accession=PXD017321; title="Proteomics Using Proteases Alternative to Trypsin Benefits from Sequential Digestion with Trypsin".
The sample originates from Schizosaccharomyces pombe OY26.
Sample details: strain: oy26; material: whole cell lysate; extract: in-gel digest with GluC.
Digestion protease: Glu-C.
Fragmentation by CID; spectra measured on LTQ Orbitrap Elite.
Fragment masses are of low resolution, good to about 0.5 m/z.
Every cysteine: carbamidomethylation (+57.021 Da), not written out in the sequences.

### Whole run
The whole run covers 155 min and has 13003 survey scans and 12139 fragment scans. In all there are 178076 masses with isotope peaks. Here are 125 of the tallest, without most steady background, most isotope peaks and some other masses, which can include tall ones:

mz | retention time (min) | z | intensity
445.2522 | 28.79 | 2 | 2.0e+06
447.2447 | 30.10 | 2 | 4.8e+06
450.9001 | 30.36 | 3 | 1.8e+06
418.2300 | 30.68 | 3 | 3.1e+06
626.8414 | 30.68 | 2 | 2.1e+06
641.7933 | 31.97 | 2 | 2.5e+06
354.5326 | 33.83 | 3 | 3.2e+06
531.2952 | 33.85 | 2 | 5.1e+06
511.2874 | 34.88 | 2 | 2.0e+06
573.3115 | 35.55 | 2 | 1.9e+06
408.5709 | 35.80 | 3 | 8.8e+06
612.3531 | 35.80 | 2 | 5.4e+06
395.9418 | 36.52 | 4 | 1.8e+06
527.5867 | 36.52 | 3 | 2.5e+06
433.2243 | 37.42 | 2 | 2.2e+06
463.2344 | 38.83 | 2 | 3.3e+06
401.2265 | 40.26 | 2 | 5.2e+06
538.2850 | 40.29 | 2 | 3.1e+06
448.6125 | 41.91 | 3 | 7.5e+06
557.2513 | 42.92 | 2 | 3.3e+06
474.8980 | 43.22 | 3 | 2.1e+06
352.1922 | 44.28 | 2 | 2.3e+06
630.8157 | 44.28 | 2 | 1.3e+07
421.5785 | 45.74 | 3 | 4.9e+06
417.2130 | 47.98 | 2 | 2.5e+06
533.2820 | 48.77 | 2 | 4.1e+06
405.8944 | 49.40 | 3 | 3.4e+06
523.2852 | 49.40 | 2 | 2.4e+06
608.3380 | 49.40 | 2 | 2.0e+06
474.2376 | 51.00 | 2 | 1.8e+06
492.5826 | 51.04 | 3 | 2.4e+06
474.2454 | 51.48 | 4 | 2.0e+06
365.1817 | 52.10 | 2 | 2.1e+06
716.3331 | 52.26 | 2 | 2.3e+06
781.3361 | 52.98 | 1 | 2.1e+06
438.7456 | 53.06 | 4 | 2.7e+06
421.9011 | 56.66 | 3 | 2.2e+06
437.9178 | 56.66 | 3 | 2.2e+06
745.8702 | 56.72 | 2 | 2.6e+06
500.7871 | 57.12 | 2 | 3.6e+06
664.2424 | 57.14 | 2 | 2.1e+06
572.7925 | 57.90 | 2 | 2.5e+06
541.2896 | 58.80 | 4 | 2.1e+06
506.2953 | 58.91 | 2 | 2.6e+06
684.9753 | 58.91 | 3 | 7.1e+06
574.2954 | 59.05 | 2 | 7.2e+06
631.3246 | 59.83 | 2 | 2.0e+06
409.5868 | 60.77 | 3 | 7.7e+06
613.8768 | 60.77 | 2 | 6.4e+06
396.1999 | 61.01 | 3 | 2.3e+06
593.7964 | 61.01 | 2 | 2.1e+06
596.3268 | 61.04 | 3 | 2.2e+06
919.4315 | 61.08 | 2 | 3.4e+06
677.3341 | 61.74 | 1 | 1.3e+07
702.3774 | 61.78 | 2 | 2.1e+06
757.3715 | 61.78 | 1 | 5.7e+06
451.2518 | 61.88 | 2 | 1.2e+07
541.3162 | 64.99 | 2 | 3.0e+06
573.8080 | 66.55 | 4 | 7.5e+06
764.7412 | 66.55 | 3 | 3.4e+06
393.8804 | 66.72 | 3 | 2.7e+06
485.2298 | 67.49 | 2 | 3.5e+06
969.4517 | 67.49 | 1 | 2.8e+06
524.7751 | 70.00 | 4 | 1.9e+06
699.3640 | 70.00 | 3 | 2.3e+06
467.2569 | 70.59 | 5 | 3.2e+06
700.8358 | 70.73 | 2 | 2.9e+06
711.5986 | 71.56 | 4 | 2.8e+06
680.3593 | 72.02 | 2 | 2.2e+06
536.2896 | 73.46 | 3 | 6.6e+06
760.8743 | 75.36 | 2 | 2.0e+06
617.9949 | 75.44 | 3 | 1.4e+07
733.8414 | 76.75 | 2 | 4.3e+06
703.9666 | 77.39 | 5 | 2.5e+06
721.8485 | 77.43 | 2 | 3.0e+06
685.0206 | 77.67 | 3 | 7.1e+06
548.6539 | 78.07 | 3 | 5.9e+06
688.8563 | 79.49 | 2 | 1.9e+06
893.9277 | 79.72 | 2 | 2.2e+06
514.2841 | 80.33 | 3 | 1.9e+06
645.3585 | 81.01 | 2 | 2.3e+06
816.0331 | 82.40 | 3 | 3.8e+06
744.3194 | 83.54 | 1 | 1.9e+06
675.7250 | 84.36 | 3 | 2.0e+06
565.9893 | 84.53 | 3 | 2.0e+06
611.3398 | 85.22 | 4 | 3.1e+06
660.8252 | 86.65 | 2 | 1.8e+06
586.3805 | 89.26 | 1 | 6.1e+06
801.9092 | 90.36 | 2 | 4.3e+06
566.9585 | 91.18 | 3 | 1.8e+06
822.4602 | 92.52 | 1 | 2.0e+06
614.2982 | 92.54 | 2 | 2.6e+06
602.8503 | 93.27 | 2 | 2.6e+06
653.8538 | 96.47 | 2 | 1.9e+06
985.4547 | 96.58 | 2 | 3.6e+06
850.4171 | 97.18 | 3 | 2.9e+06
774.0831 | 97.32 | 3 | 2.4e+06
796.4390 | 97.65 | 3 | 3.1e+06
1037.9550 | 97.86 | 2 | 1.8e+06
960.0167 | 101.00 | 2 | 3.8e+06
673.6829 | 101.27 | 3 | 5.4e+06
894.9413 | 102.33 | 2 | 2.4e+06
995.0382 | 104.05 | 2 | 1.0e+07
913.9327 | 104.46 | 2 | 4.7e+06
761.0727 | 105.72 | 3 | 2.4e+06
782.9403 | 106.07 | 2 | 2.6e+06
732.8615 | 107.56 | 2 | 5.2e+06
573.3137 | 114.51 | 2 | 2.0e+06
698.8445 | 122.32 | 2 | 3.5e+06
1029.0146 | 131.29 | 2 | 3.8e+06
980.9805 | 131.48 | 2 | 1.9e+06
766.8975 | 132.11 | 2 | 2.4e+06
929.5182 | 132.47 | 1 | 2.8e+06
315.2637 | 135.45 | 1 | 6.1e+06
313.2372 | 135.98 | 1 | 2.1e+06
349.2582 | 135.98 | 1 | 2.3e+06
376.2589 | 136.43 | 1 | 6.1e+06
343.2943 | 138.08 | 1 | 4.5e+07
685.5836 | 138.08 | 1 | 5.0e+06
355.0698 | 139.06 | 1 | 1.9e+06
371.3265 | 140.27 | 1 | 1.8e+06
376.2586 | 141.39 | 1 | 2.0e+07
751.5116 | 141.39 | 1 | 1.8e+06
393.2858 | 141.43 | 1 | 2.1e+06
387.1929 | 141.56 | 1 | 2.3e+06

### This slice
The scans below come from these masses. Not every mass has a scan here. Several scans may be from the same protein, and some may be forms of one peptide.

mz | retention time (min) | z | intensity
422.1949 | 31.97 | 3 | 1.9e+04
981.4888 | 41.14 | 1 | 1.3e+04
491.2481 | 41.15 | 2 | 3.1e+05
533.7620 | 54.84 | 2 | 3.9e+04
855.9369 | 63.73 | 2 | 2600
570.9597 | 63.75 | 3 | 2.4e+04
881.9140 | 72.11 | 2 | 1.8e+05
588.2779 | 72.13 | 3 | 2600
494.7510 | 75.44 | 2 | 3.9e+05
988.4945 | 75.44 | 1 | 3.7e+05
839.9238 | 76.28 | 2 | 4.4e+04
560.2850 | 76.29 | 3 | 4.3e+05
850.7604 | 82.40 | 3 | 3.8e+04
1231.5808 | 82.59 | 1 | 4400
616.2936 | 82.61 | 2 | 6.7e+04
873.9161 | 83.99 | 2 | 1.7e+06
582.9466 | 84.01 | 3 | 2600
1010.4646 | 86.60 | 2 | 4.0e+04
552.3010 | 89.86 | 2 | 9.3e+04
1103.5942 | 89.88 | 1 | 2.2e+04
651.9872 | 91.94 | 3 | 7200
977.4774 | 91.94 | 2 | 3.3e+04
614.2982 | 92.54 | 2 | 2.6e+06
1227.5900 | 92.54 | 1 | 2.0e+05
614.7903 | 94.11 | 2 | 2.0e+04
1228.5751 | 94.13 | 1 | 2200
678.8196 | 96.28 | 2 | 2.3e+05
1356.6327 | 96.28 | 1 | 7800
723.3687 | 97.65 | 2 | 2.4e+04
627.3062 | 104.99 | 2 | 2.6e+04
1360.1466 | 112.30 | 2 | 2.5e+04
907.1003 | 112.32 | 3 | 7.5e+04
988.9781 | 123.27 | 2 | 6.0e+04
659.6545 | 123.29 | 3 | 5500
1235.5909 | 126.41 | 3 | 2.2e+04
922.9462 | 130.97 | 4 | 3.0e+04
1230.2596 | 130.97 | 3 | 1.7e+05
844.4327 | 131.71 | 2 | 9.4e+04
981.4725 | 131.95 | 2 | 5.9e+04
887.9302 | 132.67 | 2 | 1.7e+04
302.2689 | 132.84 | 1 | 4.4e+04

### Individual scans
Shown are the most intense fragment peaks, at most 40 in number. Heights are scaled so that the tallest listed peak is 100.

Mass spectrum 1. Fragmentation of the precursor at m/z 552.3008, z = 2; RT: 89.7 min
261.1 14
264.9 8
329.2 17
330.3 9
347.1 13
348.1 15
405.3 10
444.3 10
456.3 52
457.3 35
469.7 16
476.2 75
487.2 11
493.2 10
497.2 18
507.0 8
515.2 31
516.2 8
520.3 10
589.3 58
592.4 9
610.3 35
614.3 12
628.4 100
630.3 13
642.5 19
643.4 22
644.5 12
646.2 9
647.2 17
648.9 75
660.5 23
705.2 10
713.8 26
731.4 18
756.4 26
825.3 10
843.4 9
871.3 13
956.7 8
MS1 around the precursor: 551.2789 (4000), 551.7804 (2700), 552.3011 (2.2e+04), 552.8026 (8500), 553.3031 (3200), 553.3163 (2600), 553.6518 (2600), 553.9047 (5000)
Assignments:
ion	m/z
b7	628.4
y5	476.2
y6	589.3
b7-H2O	610.3
b6	515.2
b9	756.4
y7	660.5
y8	731.4
b6-H2O	497.2
y3	348.1
y2	261.1
b5	444.3
b10	843.4
b6 M+1	516.2
Putative peptide: TTAVAAIGASIE
Confidence: 99%

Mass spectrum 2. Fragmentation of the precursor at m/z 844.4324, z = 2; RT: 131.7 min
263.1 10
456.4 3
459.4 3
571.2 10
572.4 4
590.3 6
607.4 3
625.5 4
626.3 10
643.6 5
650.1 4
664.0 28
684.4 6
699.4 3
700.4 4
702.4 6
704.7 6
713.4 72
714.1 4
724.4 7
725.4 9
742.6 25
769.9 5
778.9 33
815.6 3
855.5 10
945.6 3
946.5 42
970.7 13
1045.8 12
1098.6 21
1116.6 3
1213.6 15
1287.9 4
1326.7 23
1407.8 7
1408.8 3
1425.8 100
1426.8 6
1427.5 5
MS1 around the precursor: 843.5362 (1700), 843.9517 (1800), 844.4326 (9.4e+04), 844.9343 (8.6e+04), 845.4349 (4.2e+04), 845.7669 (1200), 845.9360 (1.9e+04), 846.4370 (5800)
Assignments:
ion	m/z
b15	1425.8
y9	946.5
b8 or y15-H2O^2+	742.6
b14	1326.7
b12	1098.6
b13	1213.6
b10	970.7
y10	1045.8
y2	263.1
b7-NH3	626.3
b9	855.5
b8-NH3	725.4
b8-H2O	724.4
b15-H2O	1407.8
y5	590.3
b15 M+1	1426.8
y7-H2O	700.4
b7-H2O	625.5
y8-H2O	815.6
y11	1116.6
Putative peptide: VSDVGNAVLDGADLVML
Confidence: 99%

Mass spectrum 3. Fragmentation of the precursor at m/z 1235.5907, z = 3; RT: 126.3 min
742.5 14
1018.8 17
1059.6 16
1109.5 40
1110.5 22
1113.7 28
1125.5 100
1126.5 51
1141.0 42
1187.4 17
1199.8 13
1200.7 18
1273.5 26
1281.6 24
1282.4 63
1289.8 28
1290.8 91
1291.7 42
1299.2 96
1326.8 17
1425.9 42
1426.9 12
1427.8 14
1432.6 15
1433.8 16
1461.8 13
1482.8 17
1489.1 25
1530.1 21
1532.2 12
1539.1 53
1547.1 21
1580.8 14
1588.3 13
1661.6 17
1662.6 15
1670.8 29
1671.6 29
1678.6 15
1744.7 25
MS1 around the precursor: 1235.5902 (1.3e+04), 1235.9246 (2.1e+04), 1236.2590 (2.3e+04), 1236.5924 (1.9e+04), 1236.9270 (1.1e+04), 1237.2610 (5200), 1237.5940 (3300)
Assignments:
ion	m/z
y10	1125.5
b26^2+	1290.8
y10 M+1	1126.5
y27^2+	1425.9
b33^2+	1670.8
b30^2+	1489.1
y16-H2O	1744.7
b26-H2O^2+	1281.6
y19^2+	1018.8
b33-H2O^2+ or y15	1661.6
b14	1326.8
y13 M+1	1433.8
y13	1432.6
b8	742.5
y29^2+	1532.2
Putative peptide: VSDVGNAVLDGADLVMLSGETTKGSYPVEAVTYM[Oxidation]AE
Confidence: 85%

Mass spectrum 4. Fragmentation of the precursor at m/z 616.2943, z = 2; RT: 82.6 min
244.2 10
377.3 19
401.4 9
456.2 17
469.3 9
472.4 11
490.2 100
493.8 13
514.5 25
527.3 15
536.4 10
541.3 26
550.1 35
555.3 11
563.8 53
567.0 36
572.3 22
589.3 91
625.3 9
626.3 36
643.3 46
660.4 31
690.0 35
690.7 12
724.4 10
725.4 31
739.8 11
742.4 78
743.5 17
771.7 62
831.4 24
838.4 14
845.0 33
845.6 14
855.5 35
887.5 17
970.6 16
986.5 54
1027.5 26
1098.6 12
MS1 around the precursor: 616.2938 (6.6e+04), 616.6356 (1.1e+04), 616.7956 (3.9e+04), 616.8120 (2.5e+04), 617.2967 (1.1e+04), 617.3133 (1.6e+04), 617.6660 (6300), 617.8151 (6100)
Compared with scan 2, the neutral mass is about 456.28 Da lighter. Shared peaks include that scan's b9, b10 and b12. Moved by the same mass: scan 2's y9 to 490.2 (y5 here), y10 to 589.3 (y6 here), y11 to 660.4 (y7 here).
Assignments:
ion	m/z
y5	490.2
y6	589.3
b8	742.4
b7	643.3
b7-NH3	626.3
b9	855.5
y7	660.4
b8-NH3	725.4
b11	1027.5
y9	831.4
b6	572.3
y4	377.3
b8 M+1	743.5
b10	970.6
b9-NH3	838.4
b12	1098.6
b6-NH3	555.3
b8-H2O	724.4
b4	401.4
b7-H2O	625.3
Putative peptide: VSDVGNAVLDGAD
Confidence: 99%

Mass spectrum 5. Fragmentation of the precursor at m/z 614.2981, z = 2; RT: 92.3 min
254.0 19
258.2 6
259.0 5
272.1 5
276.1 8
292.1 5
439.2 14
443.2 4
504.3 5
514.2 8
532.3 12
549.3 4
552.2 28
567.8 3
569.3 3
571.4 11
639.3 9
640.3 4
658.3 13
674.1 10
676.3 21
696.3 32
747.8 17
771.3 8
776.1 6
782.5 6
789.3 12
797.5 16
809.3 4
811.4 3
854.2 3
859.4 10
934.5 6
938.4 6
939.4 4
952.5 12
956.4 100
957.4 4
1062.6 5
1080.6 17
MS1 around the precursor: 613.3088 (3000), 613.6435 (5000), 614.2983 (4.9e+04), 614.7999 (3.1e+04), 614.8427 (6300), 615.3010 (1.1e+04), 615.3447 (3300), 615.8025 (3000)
Assignments:
ion	m/z
y8	956.4
y6	696.3
y4	552.2
b7	676.3
b3-H2O	254.0
b10	1080.6
y3	439.2
b7-H2O	658.3
b5	532.3
b8	789.3
b9	952.5
y7	859.4
y5	639.3
b8-H2O	771.3
y2	276.1
b5-H2O	514.2
b9-H2O	934.5
y8-H2O	938.4
a5	504.3
b10-H2O	1062.6
b3	272.1
y8 M+1	957.4
y5 M+1	640.3
Putative peptide: ASIPYGSLYQE
Confidence: 99%

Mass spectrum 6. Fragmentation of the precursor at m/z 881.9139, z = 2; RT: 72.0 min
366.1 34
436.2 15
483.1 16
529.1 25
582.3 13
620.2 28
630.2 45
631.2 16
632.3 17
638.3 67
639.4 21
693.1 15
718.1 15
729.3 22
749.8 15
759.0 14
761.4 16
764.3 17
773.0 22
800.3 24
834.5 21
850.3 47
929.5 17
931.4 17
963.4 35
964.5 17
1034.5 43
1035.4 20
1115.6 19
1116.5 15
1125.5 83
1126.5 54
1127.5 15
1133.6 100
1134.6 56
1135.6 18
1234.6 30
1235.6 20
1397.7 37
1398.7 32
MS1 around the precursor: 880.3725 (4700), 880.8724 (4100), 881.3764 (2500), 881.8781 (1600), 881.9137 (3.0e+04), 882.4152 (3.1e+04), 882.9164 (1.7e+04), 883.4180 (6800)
Assignments:
ion	m/z
b11	1133.6
y10	1125.5
b6	638.3
b11 M+1	1134.6
y10 M+1	1126.5
y5	630.2
b10	1034.5
b13	1397.7
b9	963.4
y3	366.1
b13 M+1	1398.7
b12	1234.6
b6-H2O	620.2
y4	529.1
y7	800.3
y6	729.3
b14^2+	773.0
b8	834.5
b6 M+1	639.4
b12 M+1	1235.6
b10 M+1	1035.4
b11-H2O	1115.6
b9 M+1	964.5
y8	929.5
y5 M+1	631.2
Putative peptide: TTKGSYPVEAVTYM[Oxidation]AE
Confidence: 99%

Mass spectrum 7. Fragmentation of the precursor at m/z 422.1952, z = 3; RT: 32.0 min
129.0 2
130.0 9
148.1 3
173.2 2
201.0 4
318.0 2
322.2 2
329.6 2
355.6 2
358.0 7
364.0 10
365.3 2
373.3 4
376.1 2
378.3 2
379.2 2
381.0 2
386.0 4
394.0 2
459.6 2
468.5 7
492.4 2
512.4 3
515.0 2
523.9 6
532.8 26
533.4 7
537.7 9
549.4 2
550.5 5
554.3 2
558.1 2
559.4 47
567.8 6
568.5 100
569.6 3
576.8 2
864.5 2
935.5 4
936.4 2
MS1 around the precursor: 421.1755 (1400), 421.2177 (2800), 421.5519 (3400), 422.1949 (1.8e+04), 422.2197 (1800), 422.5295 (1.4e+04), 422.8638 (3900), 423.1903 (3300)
Assignments: -
Putative peptide: no confident match

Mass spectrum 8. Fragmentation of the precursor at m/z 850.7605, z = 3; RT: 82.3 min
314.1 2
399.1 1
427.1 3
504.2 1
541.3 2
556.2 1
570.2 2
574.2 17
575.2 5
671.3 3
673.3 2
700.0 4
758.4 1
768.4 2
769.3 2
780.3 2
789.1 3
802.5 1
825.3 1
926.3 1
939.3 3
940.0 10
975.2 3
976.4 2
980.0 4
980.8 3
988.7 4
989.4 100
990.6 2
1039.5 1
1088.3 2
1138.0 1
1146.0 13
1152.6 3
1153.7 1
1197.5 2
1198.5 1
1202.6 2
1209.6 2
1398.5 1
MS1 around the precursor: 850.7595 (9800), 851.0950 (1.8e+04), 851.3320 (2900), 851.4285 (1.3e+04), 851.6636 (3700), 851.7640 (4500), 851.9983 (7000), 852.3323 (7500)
Assignments:
ion	m/z
b20^2+	989.4
y5	574.2
b23^2+	1146.0
y5 M+1	575.2
b20-H2O^2+	980.0
y14^2+	700.0
b16^2+	789.1
b11	1152.6
y13^2+	671.3
b19^2+	939.3
y6	673.3
b22^2+	1088.3
b6^2+	314.1
b12	1209.6
b11 M+1	1153.7
Putative peptide: LANAKEPSDLIGPGGRDGEVPTDLE
Confidence: 90%

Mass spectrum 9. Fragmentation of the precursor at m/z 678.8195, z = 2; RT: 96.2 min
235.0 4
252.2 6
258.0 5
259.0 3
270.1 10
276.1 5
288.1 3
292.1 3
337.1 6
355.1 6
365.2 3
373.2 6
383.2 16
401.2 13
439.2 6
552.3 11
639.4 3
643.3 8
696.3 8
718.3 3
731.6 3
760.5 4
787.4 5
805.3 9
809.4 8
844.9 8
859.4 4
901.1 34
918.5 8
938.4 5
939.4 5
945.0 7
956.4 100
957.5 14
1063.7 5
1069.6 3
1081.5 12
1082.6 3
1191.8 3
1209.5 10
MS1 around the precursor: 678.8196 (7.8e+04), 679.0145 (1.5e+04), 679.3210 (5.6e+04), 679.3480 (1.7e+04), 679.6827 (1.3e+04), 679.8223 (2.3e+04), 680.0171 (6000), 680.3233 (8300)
Compared with scan 5, this peptide measures about 129.04 Da heavier. The peaks in common include that scan's y2, y3, y4, y5, y6, y7 and y8. Moved by the same mass: scan 5's b3 to 401.2 (b4 here), b7 to 805.3 (b8 here), b8 to 918.5 (b9 here), b9 to 1081.5 (b10 here), b10 to 1209.5 (b11 here).
Assignments:
ion	m/z
y8	956.4
b4-H2O	383.2
y8 M+1	957.5
b4	401.2
b10	1081.5
y4	552.3
b11	1209.5
b3-H2O	270.1
b8	805.3
b6-H2O	643.3
y6	696.3
b9	918.5
a4	373.2
y3	439.2
b8-H2O	787.4
y8-H2O	938.4
y2	276.1
y2-H2O	258.0
y7	859.4
b7	718.3
y5	639.4
b10 M+1	1082.6
y9	1069.6
b3	288.1
Putative peptide: EASIPYGSLYQE
Confidence: 99%

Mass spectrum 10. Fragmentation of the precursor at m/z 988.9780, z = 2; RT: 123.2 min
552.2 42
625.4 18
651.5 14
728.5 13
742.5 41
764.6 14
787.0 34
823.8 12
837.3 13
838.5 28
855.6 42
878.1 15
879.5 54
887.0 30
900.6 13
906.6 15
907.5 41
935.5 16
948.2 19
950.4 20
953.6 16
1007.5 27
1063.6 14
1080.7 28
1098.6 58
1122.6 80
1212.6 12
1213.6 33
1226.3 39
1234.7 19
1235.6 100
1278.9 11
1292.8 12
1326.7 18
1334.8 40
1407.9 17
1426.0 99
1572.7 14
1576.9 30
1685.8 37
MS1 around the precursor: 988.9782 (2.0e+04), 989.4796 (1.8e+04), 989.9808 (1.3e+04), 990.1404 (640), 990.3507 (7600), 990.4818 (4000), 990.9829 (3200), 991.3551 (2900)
Relative to scan 2, the neutral mass is about 289.09 Da heavier. Recurring here: scan 2's b9, b12, b13, b14 and b15. Moved by the same mass: that scan's y2 to 552.2 (y5 here), y5 to 879.5 (y8 here), y9 to 1235.6 (y12 here), y10 to 1334.8 (y13 here).
Assignments:
ion	m/z
y12	1235.6
b15	1426.0
y11	1122.6
b12	1098.6
y8	879.5
y5	552.2
b9	855.6
b8	742.5
y13	1334.8
b17	1685.8
b13	1213.6
y16	1576.9
b9-NH3	838.5
b12-H2O	1080.7
y10	1007.5
y9	950.4
b14	1326.7
b7-H2O	625.4
b15-H2O	1407.9
b10-NH3	953.6
b16	1572.7
y7	764.6
y6	651.5
Putative peptide: VSDVGNAVLDGADLVM[Oxidation]LSGE
Confidence: 99%

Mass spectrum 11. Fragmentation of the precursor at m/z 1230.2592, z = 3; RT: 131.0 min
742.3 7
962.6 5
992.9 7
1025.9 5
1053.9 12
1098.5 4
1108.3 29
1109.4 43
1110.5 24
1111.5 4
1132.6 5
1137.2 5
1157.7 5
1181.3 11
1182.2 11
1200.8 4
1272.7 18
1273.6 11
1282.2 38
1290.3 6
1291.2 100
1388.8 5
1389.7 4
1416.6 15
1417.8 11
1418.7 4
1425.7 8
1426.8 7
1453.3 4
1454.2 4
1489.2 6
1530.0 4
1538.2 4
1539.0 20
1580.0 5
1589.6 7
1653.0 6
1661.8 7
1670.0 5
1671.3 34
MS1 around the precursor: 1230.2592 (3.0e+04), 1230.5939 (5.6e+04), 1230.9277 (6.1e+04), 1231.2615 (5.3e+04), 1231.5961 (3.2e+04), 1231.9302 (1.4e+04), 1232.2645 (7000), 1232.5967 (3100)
Relative to scan 3, the neutral mass is about 15.99 Da lighter. Recurring here: scan 3's b8. Shifted by that mass: scan 3's y10 to 1109.4, y13 to 1416.6.
Assignments:
ion	m/z
y10	1109.4
y10 M+1	1110.5
y11	1272.7
y13	1416.6
y11 M+1	1273.6
b15	1425.7
b15 M+1	1426.8
b8	742.3
y21^2+	1132.6
b23^2+	1137.2
b28^2+	1388.8
b12	1098.5
b31^2+	1538.2
b29^2+	1453.3
Putative peptide: VSDVGNAVLDGADLVMLSGETTKGSYPVEAVTYMAE
Confidence: 90%

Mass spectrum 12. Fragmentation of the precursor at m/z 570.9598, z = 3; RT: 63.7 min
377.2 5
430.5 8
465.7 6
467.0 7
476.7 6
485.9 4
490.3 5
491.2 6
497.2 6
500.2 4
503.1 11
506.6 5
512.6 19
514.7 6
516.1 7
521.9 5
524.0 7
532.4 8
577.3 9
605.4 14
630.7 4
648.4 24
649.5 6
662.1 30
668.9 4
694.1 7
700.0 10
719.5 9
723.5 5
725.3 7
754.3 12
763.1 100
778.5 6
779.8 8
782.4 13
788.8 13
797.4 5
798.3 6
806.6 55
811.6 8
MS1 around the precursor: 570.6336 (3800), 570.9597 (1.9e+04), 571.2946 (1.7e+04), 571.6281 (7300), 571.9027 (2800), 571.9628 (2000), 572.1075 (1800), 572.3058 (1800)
Assignments:
ion	m/z
y13^2+	763.1
y14^2+	806.6
y11^2+	662.1
y6	648.4
y10^2+	605.4
b14^2+	782.4
y5	577.3
y12^2+	719.5
y6 M+1	649.5
y4	490.3
y3	377.2
Putative peptide: VSSDIRNYQASLTKE
Confidence: 99%

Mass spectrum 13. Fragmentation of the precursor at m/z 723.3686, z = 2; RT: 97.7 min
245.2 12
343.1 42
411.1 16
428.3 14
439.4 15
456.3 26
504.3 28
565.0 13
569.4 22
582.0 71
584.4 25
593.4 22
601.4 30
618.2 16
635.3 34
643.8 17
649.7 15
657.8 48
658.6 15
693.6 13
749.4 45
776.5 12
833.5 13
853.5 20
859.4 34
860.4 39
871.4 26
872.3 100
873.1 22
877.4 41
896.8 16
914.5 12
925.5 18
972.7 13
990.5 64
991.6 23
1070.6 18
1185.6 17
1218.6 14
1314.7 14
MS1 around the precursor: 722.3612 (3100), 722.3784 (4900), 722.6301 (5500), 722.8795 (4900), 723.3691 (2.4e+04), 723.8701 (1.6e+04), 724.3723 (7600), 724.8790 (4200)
Assignments:
ion	m/z
y8	990.5
b11^2+ or y11-H2O^2+	657.8
y6	749.4
b3	343.1
y7	877.4
y5	635.3
y4	504.3
b4	456.3
y8 M+1	991.6
b10^2+	593.4
b5	569.4
b9	1070.6
b8-NH3	925.5
b10	1185.6
y7^2+	439.4
b11	1314.7
y10	1218.6
a4	428.3
a8	914.5
Putative peptide: INDILQNMKDEI
Confidence: 99%

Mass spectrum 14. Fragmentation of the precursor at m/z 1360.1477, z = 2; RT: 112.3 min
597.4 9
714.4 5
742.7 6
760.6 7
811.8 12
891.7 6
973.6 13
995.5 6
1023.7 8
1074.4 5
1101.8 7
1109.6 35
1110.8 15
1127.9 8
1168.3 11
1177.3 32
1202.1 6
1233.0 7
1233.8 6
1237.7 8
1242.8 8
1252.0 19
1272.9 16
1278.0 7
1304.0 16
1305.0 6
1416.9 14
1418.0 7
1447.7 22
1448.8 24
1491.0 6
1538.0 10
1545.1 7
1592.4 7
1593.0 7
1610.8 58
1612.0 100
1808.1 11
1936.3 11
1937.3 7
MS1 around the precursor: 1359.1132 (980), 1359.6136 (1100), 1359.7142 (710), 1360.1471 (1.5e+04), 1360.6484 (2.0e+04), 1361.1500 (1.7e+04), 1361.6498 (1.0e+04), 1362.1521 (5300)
Compared with scan 11, the neutral mass is about 969.47 Da lighter. The peaks in common include that scan's y10, y11 and y13.
Assignments:
ion	m/z
b16	1610.8
y10	1109.6
b15 M+1	1448.8
b15	1447.7
b13	1304.0
y11	1272.9
y10 M+1	1110.8
y13	1416.9
b10	973.6
b19	1936.3
y5-NH3	597.4
y13 M+1	1418.0
b19 M+1	1937.3
b16-H2O	1593.0
y14	1545.1
b13 M+1	1305.0
Putative peptide: GADLVMLSGETTKGSYPVEAVTYMAE
Confidence: 90%

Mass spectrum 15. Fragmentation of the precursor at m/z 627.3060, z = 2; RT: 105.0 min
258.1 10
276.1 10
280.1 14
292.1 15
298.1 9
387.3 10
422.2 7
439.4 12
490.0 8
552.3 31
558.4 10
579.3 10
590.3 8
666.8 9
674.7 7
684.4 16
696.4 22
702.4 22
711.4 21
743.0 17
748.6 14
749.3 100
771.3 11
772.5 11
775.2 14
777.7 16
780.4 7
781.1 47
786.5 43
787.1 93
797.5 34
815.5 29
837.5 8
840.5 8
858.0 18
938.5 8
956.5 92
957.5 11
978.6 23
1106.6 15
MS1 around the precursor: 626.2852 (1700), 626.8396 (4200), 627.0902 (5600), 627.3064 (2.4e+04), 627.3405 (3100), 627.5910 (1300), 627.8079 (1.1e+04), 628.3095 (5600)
Against scan 5, the neutral mass is about 26.02 Da heavier. Recurring here: scan 5's y2, y4, y6 and y8. Shifted by that mass: scan 5's b3 to 298.1, b5 to 558.4, b7 to 702.4, b8 to 815.5, b9 to 978.6.
Assignments:
ion	m/z
y8	956.5
b8-H2O	797.5
y4	552.3
b8	815.5
b9	978.6
b7	702.4
y6	696.4
b7-H2O	684.4
b10	1106.6
b3-H2O	280.1
y8 M+1	957.5
y2-H2O	258.1
b5	558.4
y2	276.1
b3	298.1
y8-H2O	938.5
y3-NH3	422.2
Putative peptide: [Delta:H(2)C(2)]-ASIPYGSLYQE
Confidence: 75%

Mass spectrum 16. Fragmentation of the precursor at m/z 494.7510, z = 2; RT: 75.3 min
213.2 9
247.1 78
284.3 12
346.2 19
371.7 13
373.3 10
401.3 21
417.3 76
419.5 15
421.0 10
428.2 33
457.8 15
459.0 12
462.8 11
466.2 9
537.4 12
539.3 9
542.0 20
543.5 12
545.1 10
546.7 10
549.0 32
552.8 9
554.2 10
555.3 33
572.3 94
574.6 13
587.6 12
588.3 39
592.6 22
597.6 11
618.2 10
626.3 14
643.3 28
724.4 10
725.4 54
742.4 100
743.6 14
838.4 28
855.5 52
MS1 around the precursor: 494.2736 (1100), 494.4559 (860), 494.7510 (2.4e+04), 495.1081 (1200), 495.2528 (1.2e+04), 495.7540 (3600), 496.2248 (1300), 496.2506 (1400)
Relative to scan 4, the neutral mass is about 243.09 Da lighter. Shared peaks include scan 4's b4, b6, b7, b8 and b9. Moved by the same mass: scan 4's y5 to 247.1 (y2 here), y6 to 346.2 (y3 here), y7 to 417.3 (y4 here), y9 to 588.3 (y6 here).
Assignments:
ion	m/z
b8	742.4
b6	572.3
y2	247.1
y4	417.3
b9	855.5
y6	588.3
b6-NH3	555.3
b7	643.3
b9-NH3	838.4
b4	401.3
y3	346.2
b7-NH3	626.3
b8-H2O	724.4
b6-H2O	554.2
Putative peptide: VSDVGNAVLD
Confidence: 99%

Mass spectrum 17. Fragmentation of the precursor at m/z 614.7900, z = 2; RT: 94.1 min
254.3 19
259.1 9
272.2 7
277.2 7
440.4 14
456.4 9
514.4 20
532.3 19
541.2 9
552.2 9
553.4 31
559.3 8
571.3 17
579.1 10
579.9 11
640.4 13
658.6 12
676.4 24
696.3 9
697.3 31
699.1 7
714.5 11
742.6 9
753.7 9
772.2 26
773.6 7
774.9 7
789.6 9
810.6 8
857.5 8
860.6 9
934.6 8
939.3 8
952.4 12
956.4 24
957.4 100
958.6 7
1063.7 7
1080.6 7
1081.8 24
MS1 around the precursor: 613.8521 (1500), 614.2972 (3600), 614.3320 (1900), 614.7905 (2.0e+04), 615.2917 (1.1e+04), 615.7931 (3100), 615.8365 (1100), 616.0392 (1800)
Relative to scan 5, this peptide measures about 0.98 Da heavier. Recurring here: scan 5's b3, b5, b7, b8 and b9.
Assignments:
ion	m/z
y8	957.4
y6	697.3
y4	553.4
b7	676.4
b10	1081.8
b5-H2O	514.4
b3-H2O	254.3
b5	532.3
y3	440.4
y5	640.4
b7-H2O	658.6
b9	952.4
y7	860.6
b8	789.6
b9-H2O	934.6
b3	272.2
y8 M+1	958.6
b10-H2O	1063.7
y2	277.2
Putative peptide: ASIPYGSLYQ[Deamidated]E
Confidence: 98%

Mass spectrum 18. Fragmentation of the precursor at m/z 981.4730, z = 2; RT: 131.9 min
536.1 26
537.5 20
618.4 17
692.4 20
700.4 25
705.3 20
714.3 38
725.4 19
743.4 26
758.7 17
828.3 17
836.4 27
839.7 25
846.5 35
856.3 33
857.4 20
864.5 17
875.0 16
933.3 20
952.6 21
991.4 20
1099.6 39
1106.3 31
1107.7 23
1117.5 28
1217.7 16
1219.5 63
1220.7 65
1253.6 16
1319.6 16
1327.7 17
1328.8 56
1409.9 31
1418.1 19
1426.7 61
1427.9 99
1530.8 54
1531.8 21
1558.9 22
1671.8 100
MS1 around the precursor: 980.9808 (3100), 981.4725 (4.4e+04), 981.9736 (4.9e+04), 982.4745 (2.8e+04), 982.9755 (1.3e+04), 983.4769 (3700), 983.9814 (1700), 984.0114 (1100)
Assignments:
ion	m/z
y12	1219.5
b15	1426.7
b12	1099.6
b9	856.3
y11	1106.3
b8	743.4
y5	536.1
y10	991.4
b9 M+1	857.4
b8-H2O	725.4
b14	1327.7
a9	828.3
Putative peptide: VSDVGN[Deamidated]AVLDGADLVMLSGE
Confidence: 75%

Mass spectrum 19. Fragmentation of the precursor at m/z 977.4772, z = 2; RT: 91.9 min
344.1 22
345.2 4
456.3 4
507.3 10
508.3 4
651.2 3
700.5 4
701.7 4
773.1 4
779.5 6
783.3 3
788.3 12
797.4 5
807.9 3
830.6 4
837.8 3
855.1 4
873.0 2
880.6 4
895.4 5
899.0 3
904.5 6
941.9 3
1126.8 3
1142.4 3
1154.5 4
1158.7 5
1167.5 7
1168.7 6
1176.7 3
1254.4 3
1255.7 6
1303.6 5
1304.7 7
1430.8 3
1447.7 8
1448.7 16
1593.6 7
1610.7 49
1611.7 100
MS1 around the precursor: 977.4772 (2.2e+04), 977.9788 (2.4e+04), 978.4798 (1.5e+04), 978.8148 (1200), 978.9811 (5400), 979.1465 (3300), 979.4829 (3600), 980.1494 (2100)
Relative to scan 14, this peptide measures about 765.34 Da lighter. Recurring here: that scan's b13, b15 and b16. Shifted by that mass: scan 14's y10 to 344.1 (y3 here), y11 to 507.3 (y4 here), y13 to 651.2 (y6 here), y14 to 779.5 (y7 here).
Assignments:
ion	m/z
b16	1610.7
y3	344.1
y4	507.3
b15	1447.7
y11	1167.5
y7	779.5
y11 M+1	1168.7
b13	1303.6
y8	880.6
y4 M+1	508.3
b5	456.3
b7	700.5
y12	1254.4
y6	651.2
b15-NH3	1430.8
Putative peptide: GADLVMLSGETTKGSYPVE
Confidence: 90%

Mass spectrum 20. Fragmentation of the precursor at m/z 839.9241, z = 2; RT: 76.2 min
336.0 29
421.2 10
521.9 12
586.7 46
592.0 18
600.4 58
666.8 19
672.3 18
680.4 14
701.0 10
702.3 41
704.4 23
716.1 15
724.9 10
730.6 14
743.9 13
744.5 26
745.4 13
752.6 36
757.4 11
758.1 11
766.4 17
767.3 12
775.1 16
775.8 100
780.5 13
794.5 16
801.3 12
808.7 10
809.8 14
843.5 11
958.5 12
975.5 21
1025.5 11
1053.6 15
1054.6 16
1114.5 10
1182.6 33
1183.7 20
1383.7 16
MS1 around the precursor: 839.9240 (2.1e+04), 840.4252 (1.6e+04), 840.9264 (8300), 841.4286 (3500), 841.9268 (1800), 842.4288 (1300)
Assignments:
ion	m/z
b10^2+	600.4
b10-NH3	1182.6
b3	336.0
b6	704.4
y8	975.5
b10-NH3 M+1	1183.7
y11^2+	672.3
y12-NH3	1383.7
b9-NH3	1053.6
b12^2+	716.1
b11^2+	680.4
y7-H2O	801.3
y8-NH3	958.5
b7-NH3	843.5
y9-NH3	1114.5
a4	421.2
y12^2+	701.0
Putative peptide: MFGLVRRPLECATE
Confidence: 99%

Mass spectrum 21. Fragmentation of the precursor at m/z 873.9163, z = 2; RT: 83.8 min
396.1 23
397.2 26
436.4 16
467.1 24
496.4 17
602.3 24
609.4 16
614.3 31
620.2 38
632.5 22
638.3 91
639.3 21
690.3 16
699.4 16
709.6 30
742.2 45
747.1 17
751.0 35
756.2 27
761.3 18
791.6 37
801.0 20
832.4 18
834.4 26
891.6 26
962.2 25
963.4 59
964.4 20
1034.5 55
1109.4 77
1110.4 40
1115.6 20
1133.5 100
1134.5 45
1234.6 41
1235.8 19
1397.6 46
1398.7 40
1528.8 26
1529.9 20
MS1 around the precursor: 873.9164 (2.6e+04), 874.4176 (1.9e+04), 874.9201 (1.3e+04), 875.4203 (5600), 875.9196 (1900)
Compared with scan 6, this peptide measures about 16.00 Da lighter. Recurring here: scan 6's b6, b8, b9, b10, b11, b12 and b13. Shifted by that mass: that scan's y5 to 614.3, y10 to 1109.4.
Assignments:
ion	m/z
b11	1133.5
b6	638.3
y10	1109.4
b9	963.4
b10	1034.5
b13	1397.6
b11 M+1	1134.5
b12	1234.6
y10 M+1	1110.4
b13 M+1	1398.7
b6-H2O	620.2
y5	614.3
b8	834.4
b14	1528.8
b6 M+1	639.3
b14 M+1	1529.9
b9 M+1	964.4
b11-H2O	1115.6
b12 M+1	1235.8
b13^2+	699.4
Putative peptide: TTKGSYPVEAVTYMAE
Confidence: 99%

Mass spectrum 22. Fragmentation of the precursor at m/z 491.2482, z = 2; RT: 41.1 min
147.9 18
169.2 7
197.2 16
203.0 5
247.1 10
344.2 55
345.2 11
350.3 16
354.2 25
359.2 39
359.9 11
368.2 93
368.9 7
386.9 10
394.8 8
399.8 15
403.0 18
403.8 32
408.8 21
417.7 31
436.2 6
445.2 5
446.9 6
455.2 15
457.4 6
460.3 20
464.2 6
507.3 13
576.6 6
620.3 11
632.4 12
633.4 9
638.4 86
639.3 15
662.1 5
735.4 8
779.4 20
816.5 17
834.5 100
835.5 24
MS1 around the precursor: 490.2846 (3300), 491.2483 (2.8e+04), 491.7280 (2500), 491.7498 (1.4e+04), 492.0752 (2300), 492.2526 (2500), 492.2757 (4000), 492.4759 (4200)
Relative to scan 21, this peptide measures about 765.34 Da lighter. The peaks in common include scan 21's b6 and b8. Moved by the same mass: scan 21's y10 to 344.2 (y3 here).
Assignments:
ion	m/z
b8	834.5
b7^2+	368.2
b6	638.4
y3	344.2
b8^2+	417.7
b8 M+1	835.5
y7	779.4
y1	147.9
b8-H2O	816.5
b6 M+1	639.3
y4	507.3
b6-H2O	620.3
y2	247.1
b7	735.4
b5-H2O	457.4
b2	203.0
Putative peptide: TTKGSYPVE
Confidence: 99%

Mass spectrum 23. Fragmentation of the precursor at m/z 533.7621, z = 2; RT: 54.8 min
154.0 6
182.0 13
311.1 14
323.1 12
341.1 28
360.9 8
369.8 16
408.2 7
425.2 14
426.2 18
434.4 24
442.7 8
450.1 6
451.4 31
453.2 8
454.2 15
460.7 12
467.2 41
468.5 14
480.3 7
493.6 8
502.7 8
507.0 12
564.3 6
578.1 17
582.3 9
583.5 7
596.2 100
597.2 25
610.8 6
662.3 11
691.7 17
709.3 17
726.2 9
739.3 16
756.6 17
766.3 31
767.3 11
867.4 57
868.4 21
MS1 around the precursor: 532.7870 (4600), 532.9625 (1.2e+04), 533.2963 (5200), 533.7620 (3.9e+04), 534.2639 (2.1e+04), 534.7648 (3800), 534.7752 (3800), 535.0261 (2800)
Assignments:
ion	m/z
y4	596.2
y7	867.4
y3	467.2
y6	766.3
b8-H2O^2+	451.4
b4-NH3	341.1
y4 M+1	597.2
y7^2+	434.4
y7 M+1	868.4
y5	709.3
b7-NH3	739.3
b5-NH3	454.2
y2	311.1
b2-H2O	182.0
y8-H2O^2+ or b8^2+	460.7
y6 M+1	767.3
b6-H2O	582.3
b5-H2O	453.2
y3-NH3	450.1
Putative peptide: QATGLERYE
Confidence: 99%

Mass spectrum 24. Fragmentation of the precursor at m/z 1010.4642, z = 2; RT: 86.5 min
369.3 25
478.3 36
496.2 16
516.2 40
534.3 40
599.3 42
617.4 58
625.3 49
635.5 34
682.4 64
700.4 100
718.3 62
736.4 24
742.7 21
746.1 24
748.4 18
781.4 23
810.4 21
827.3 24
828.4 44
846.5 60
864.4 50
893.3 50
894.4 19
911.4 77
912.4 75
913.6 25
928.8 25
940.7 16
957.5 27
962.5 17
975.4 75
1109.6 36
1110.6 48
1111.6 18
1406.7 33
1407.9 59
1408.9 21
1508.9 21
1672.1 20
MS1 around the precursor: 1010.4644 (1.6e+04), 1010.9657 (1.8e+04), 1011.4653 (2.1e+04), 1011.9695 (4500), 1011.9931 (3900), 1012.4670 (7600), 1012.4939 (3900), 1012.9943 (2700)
Compared with scan 21, the neutral mass is about 273.10 Da heavier. Shared peaks include scan 21's y10. Moved by the same mass: scan 21's b6 to 911.4 (b9 here), b11 to 1406.7 (b14 here).
Assignments:
ion	m/z
b9	911.4
y10	1109.6
b14	1406.7
b8	748.4
Putative peptide: SGETTKGSYPVEAVTYMAE
Confidence: 60%

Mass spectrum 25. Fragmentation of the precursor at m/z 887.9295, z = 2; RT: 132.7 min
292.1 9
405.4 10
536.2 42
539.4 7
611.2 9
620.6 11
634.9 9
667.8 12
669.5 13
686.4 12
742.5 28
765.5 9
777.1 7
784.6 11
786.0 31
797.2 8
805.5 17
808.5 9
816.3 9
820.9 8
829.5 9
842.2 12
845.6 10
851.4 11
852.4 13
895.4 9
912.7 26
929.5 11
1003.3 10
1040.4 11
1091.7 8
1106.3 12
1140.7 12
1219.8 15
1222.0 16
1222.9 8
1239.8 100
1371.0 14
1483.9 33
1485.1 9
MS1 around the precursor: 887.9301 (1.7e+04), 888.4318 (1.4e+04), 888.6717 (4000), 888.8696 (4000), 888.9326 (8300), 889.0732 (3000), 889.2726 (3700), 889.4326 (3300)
Assignments:
ion	m/z
b13	1239.8
b15	1483.9
b10	912.7
y12	1219.8
b14	1371.0
b7	669.5
b12	1140.7
b8	784.6
y4	405.4
y8-H2O	845.6
b15 M+1	1485.1
b6-NH3	539.4
Putative peptide: DVGNAVLDGADLVMLSGE
Confidence: 90%

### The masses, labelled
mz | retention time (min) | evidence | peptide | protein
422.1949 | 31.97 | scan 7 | unassigned | -
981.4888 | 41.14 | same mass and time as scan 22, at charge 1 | TTKGSYPVE | pyk1
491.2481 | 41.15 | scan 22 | TTKGSYPVE | pyk1
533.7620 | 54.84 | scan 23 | QATGLERYE | cox4
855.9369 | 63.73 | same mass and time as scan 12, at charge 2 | VSSDIRNYQASLTKE | rss1
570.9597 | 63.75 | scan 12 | VSSDIRNYQASLTKE | rss1
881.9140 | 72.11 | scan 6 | TTKGSYPVEAVTYM[Oxidation]AE | pyk1
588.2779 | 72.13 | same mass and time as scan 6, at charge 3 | TTKGSYPVEAVTYM[Oxidation]AE | pyk1
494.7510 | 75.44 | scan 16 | VSDVGNAVLD | pyk1
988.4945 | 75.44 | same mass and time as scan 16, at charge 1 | VSDVGNAVLD | pyk1
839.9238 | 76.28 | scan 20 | MFGLVRRPLECATE | pyk1
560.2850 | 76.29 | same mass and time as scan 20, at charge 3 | MFGLVRRPLECATE | pyk1
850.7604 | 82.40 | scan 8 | LANAKEPSDLIGPGGRDGEVPTDLE | cox4
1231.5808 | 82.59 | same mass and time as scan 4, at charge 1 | VSDVGNAVLDGAD | pyk1
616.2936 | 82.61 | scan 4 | VSDVGNAVLDGAD | pyk1
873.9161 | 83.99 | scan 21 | TTKGSYPVEAVTYMAE | pyk1
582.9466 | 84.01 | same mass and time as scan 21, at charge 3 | TTKGSYPVEAVTYMAE | pyk1
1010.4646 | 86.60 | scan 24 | SGETTKGSYPVEAVTYMAE (uncertain) | pyk1, if the peptide is right
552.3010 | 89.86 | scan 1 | TTAVAAIGASIE | pyk1
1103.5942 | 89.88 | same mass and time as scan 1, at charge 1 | TTAVAAIGASIE | pyk1
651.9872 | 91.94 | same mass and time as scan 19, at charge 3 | GADLVMLSGETTKGSYPVE | pyk1
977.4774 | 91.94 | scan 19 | GADLVMLSGETTKGSYPVE | pyk1
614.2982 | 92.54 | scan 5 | ASIPYGSLYQE | pyk1
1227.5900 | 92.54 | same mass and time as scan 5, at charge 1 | ASIPYGSLYQE | pyk1
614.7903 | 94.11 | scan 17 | ASIPYGSLYQ[Deamidated]E | pyk1
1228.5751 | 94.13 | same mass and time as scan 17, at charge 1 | ASIPYGSLYQ[Deamidated]E | pyk1
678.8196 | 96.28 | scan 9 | EASIPYGSLYQE | pyk1
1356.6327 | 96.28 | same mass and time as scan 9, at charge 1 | EASIPYGSLYQE | pyk1
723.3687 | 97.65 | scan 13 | INDILQNMKDEI | rss1
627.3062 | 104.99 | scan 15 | [Delta:H(2)C(2)]-ASIPYGSLYQE (uncertain) | pyk1, if the peptide is right
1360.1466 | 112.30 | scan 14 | GADLVMLSGETTKGSYPVEAVTYMAE | pyk1
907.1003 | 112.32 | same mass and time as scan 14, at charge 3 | GADLVMLSGETTKGSYPVEAVTYMAE | pyk1
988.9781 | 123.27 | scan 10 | VSDVGNAVLDGADLVM[Oxidation]LSGE | pyk1
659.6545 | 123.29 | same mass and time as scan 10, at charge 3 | VSDVGNAVLDGADLVM[Oxidation]LSGE | pyk1
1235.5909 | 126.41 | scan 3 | VSDVGNAVLDGADLVMLSGETTKGSYPVEAVTYM[Oxidation]AE | pyk1
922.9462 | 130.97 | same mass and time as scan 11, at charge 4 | VSDVGNAVLDGADLVMLSGETTKGSYPVEAVTYMAE | pyk1
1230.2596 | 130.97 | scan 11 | VSDVGNAVLDGADLVMLSGETTKGSYPVEAVTYMAE | pyk1
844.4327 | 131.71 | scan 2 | VSDVGNAVLDGADLVML | pyk1
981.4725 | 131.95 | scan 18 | VSDVGN[Deamidated]AVLDGADLVMLSGE (uncertain) | pyk1, if the peptide is right
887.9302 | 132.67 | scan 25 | DVGNAVLDGADLVMLSGE | pyk1
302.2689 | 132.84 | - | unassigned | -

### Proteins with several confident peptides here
- Scans 1, 2, 3, 4, 5, 6, 9, 10, 11, 14, 16, 17, 19, 20, 21, 22 and 25: 14 peptides of Pyruvate kinase (pyk1, Q10208). These scans cover residues 322-357 and 363-400 of its 509 residues. Scans 15, 18 and 24 may belong here too.
- Scans 8 and 23: 2 peptides of Cytochrome c oxidase subunit 4, mitochondrial (cox4, P79010). These scans cover residues 46-79 of its 164 residues.
- Scans 12 and 13: 2 peptides of Heterochromatin silencing protein rss1 (rss1, Q10214). These scans cover residues 53-67 and 120-131 of its 131 residues.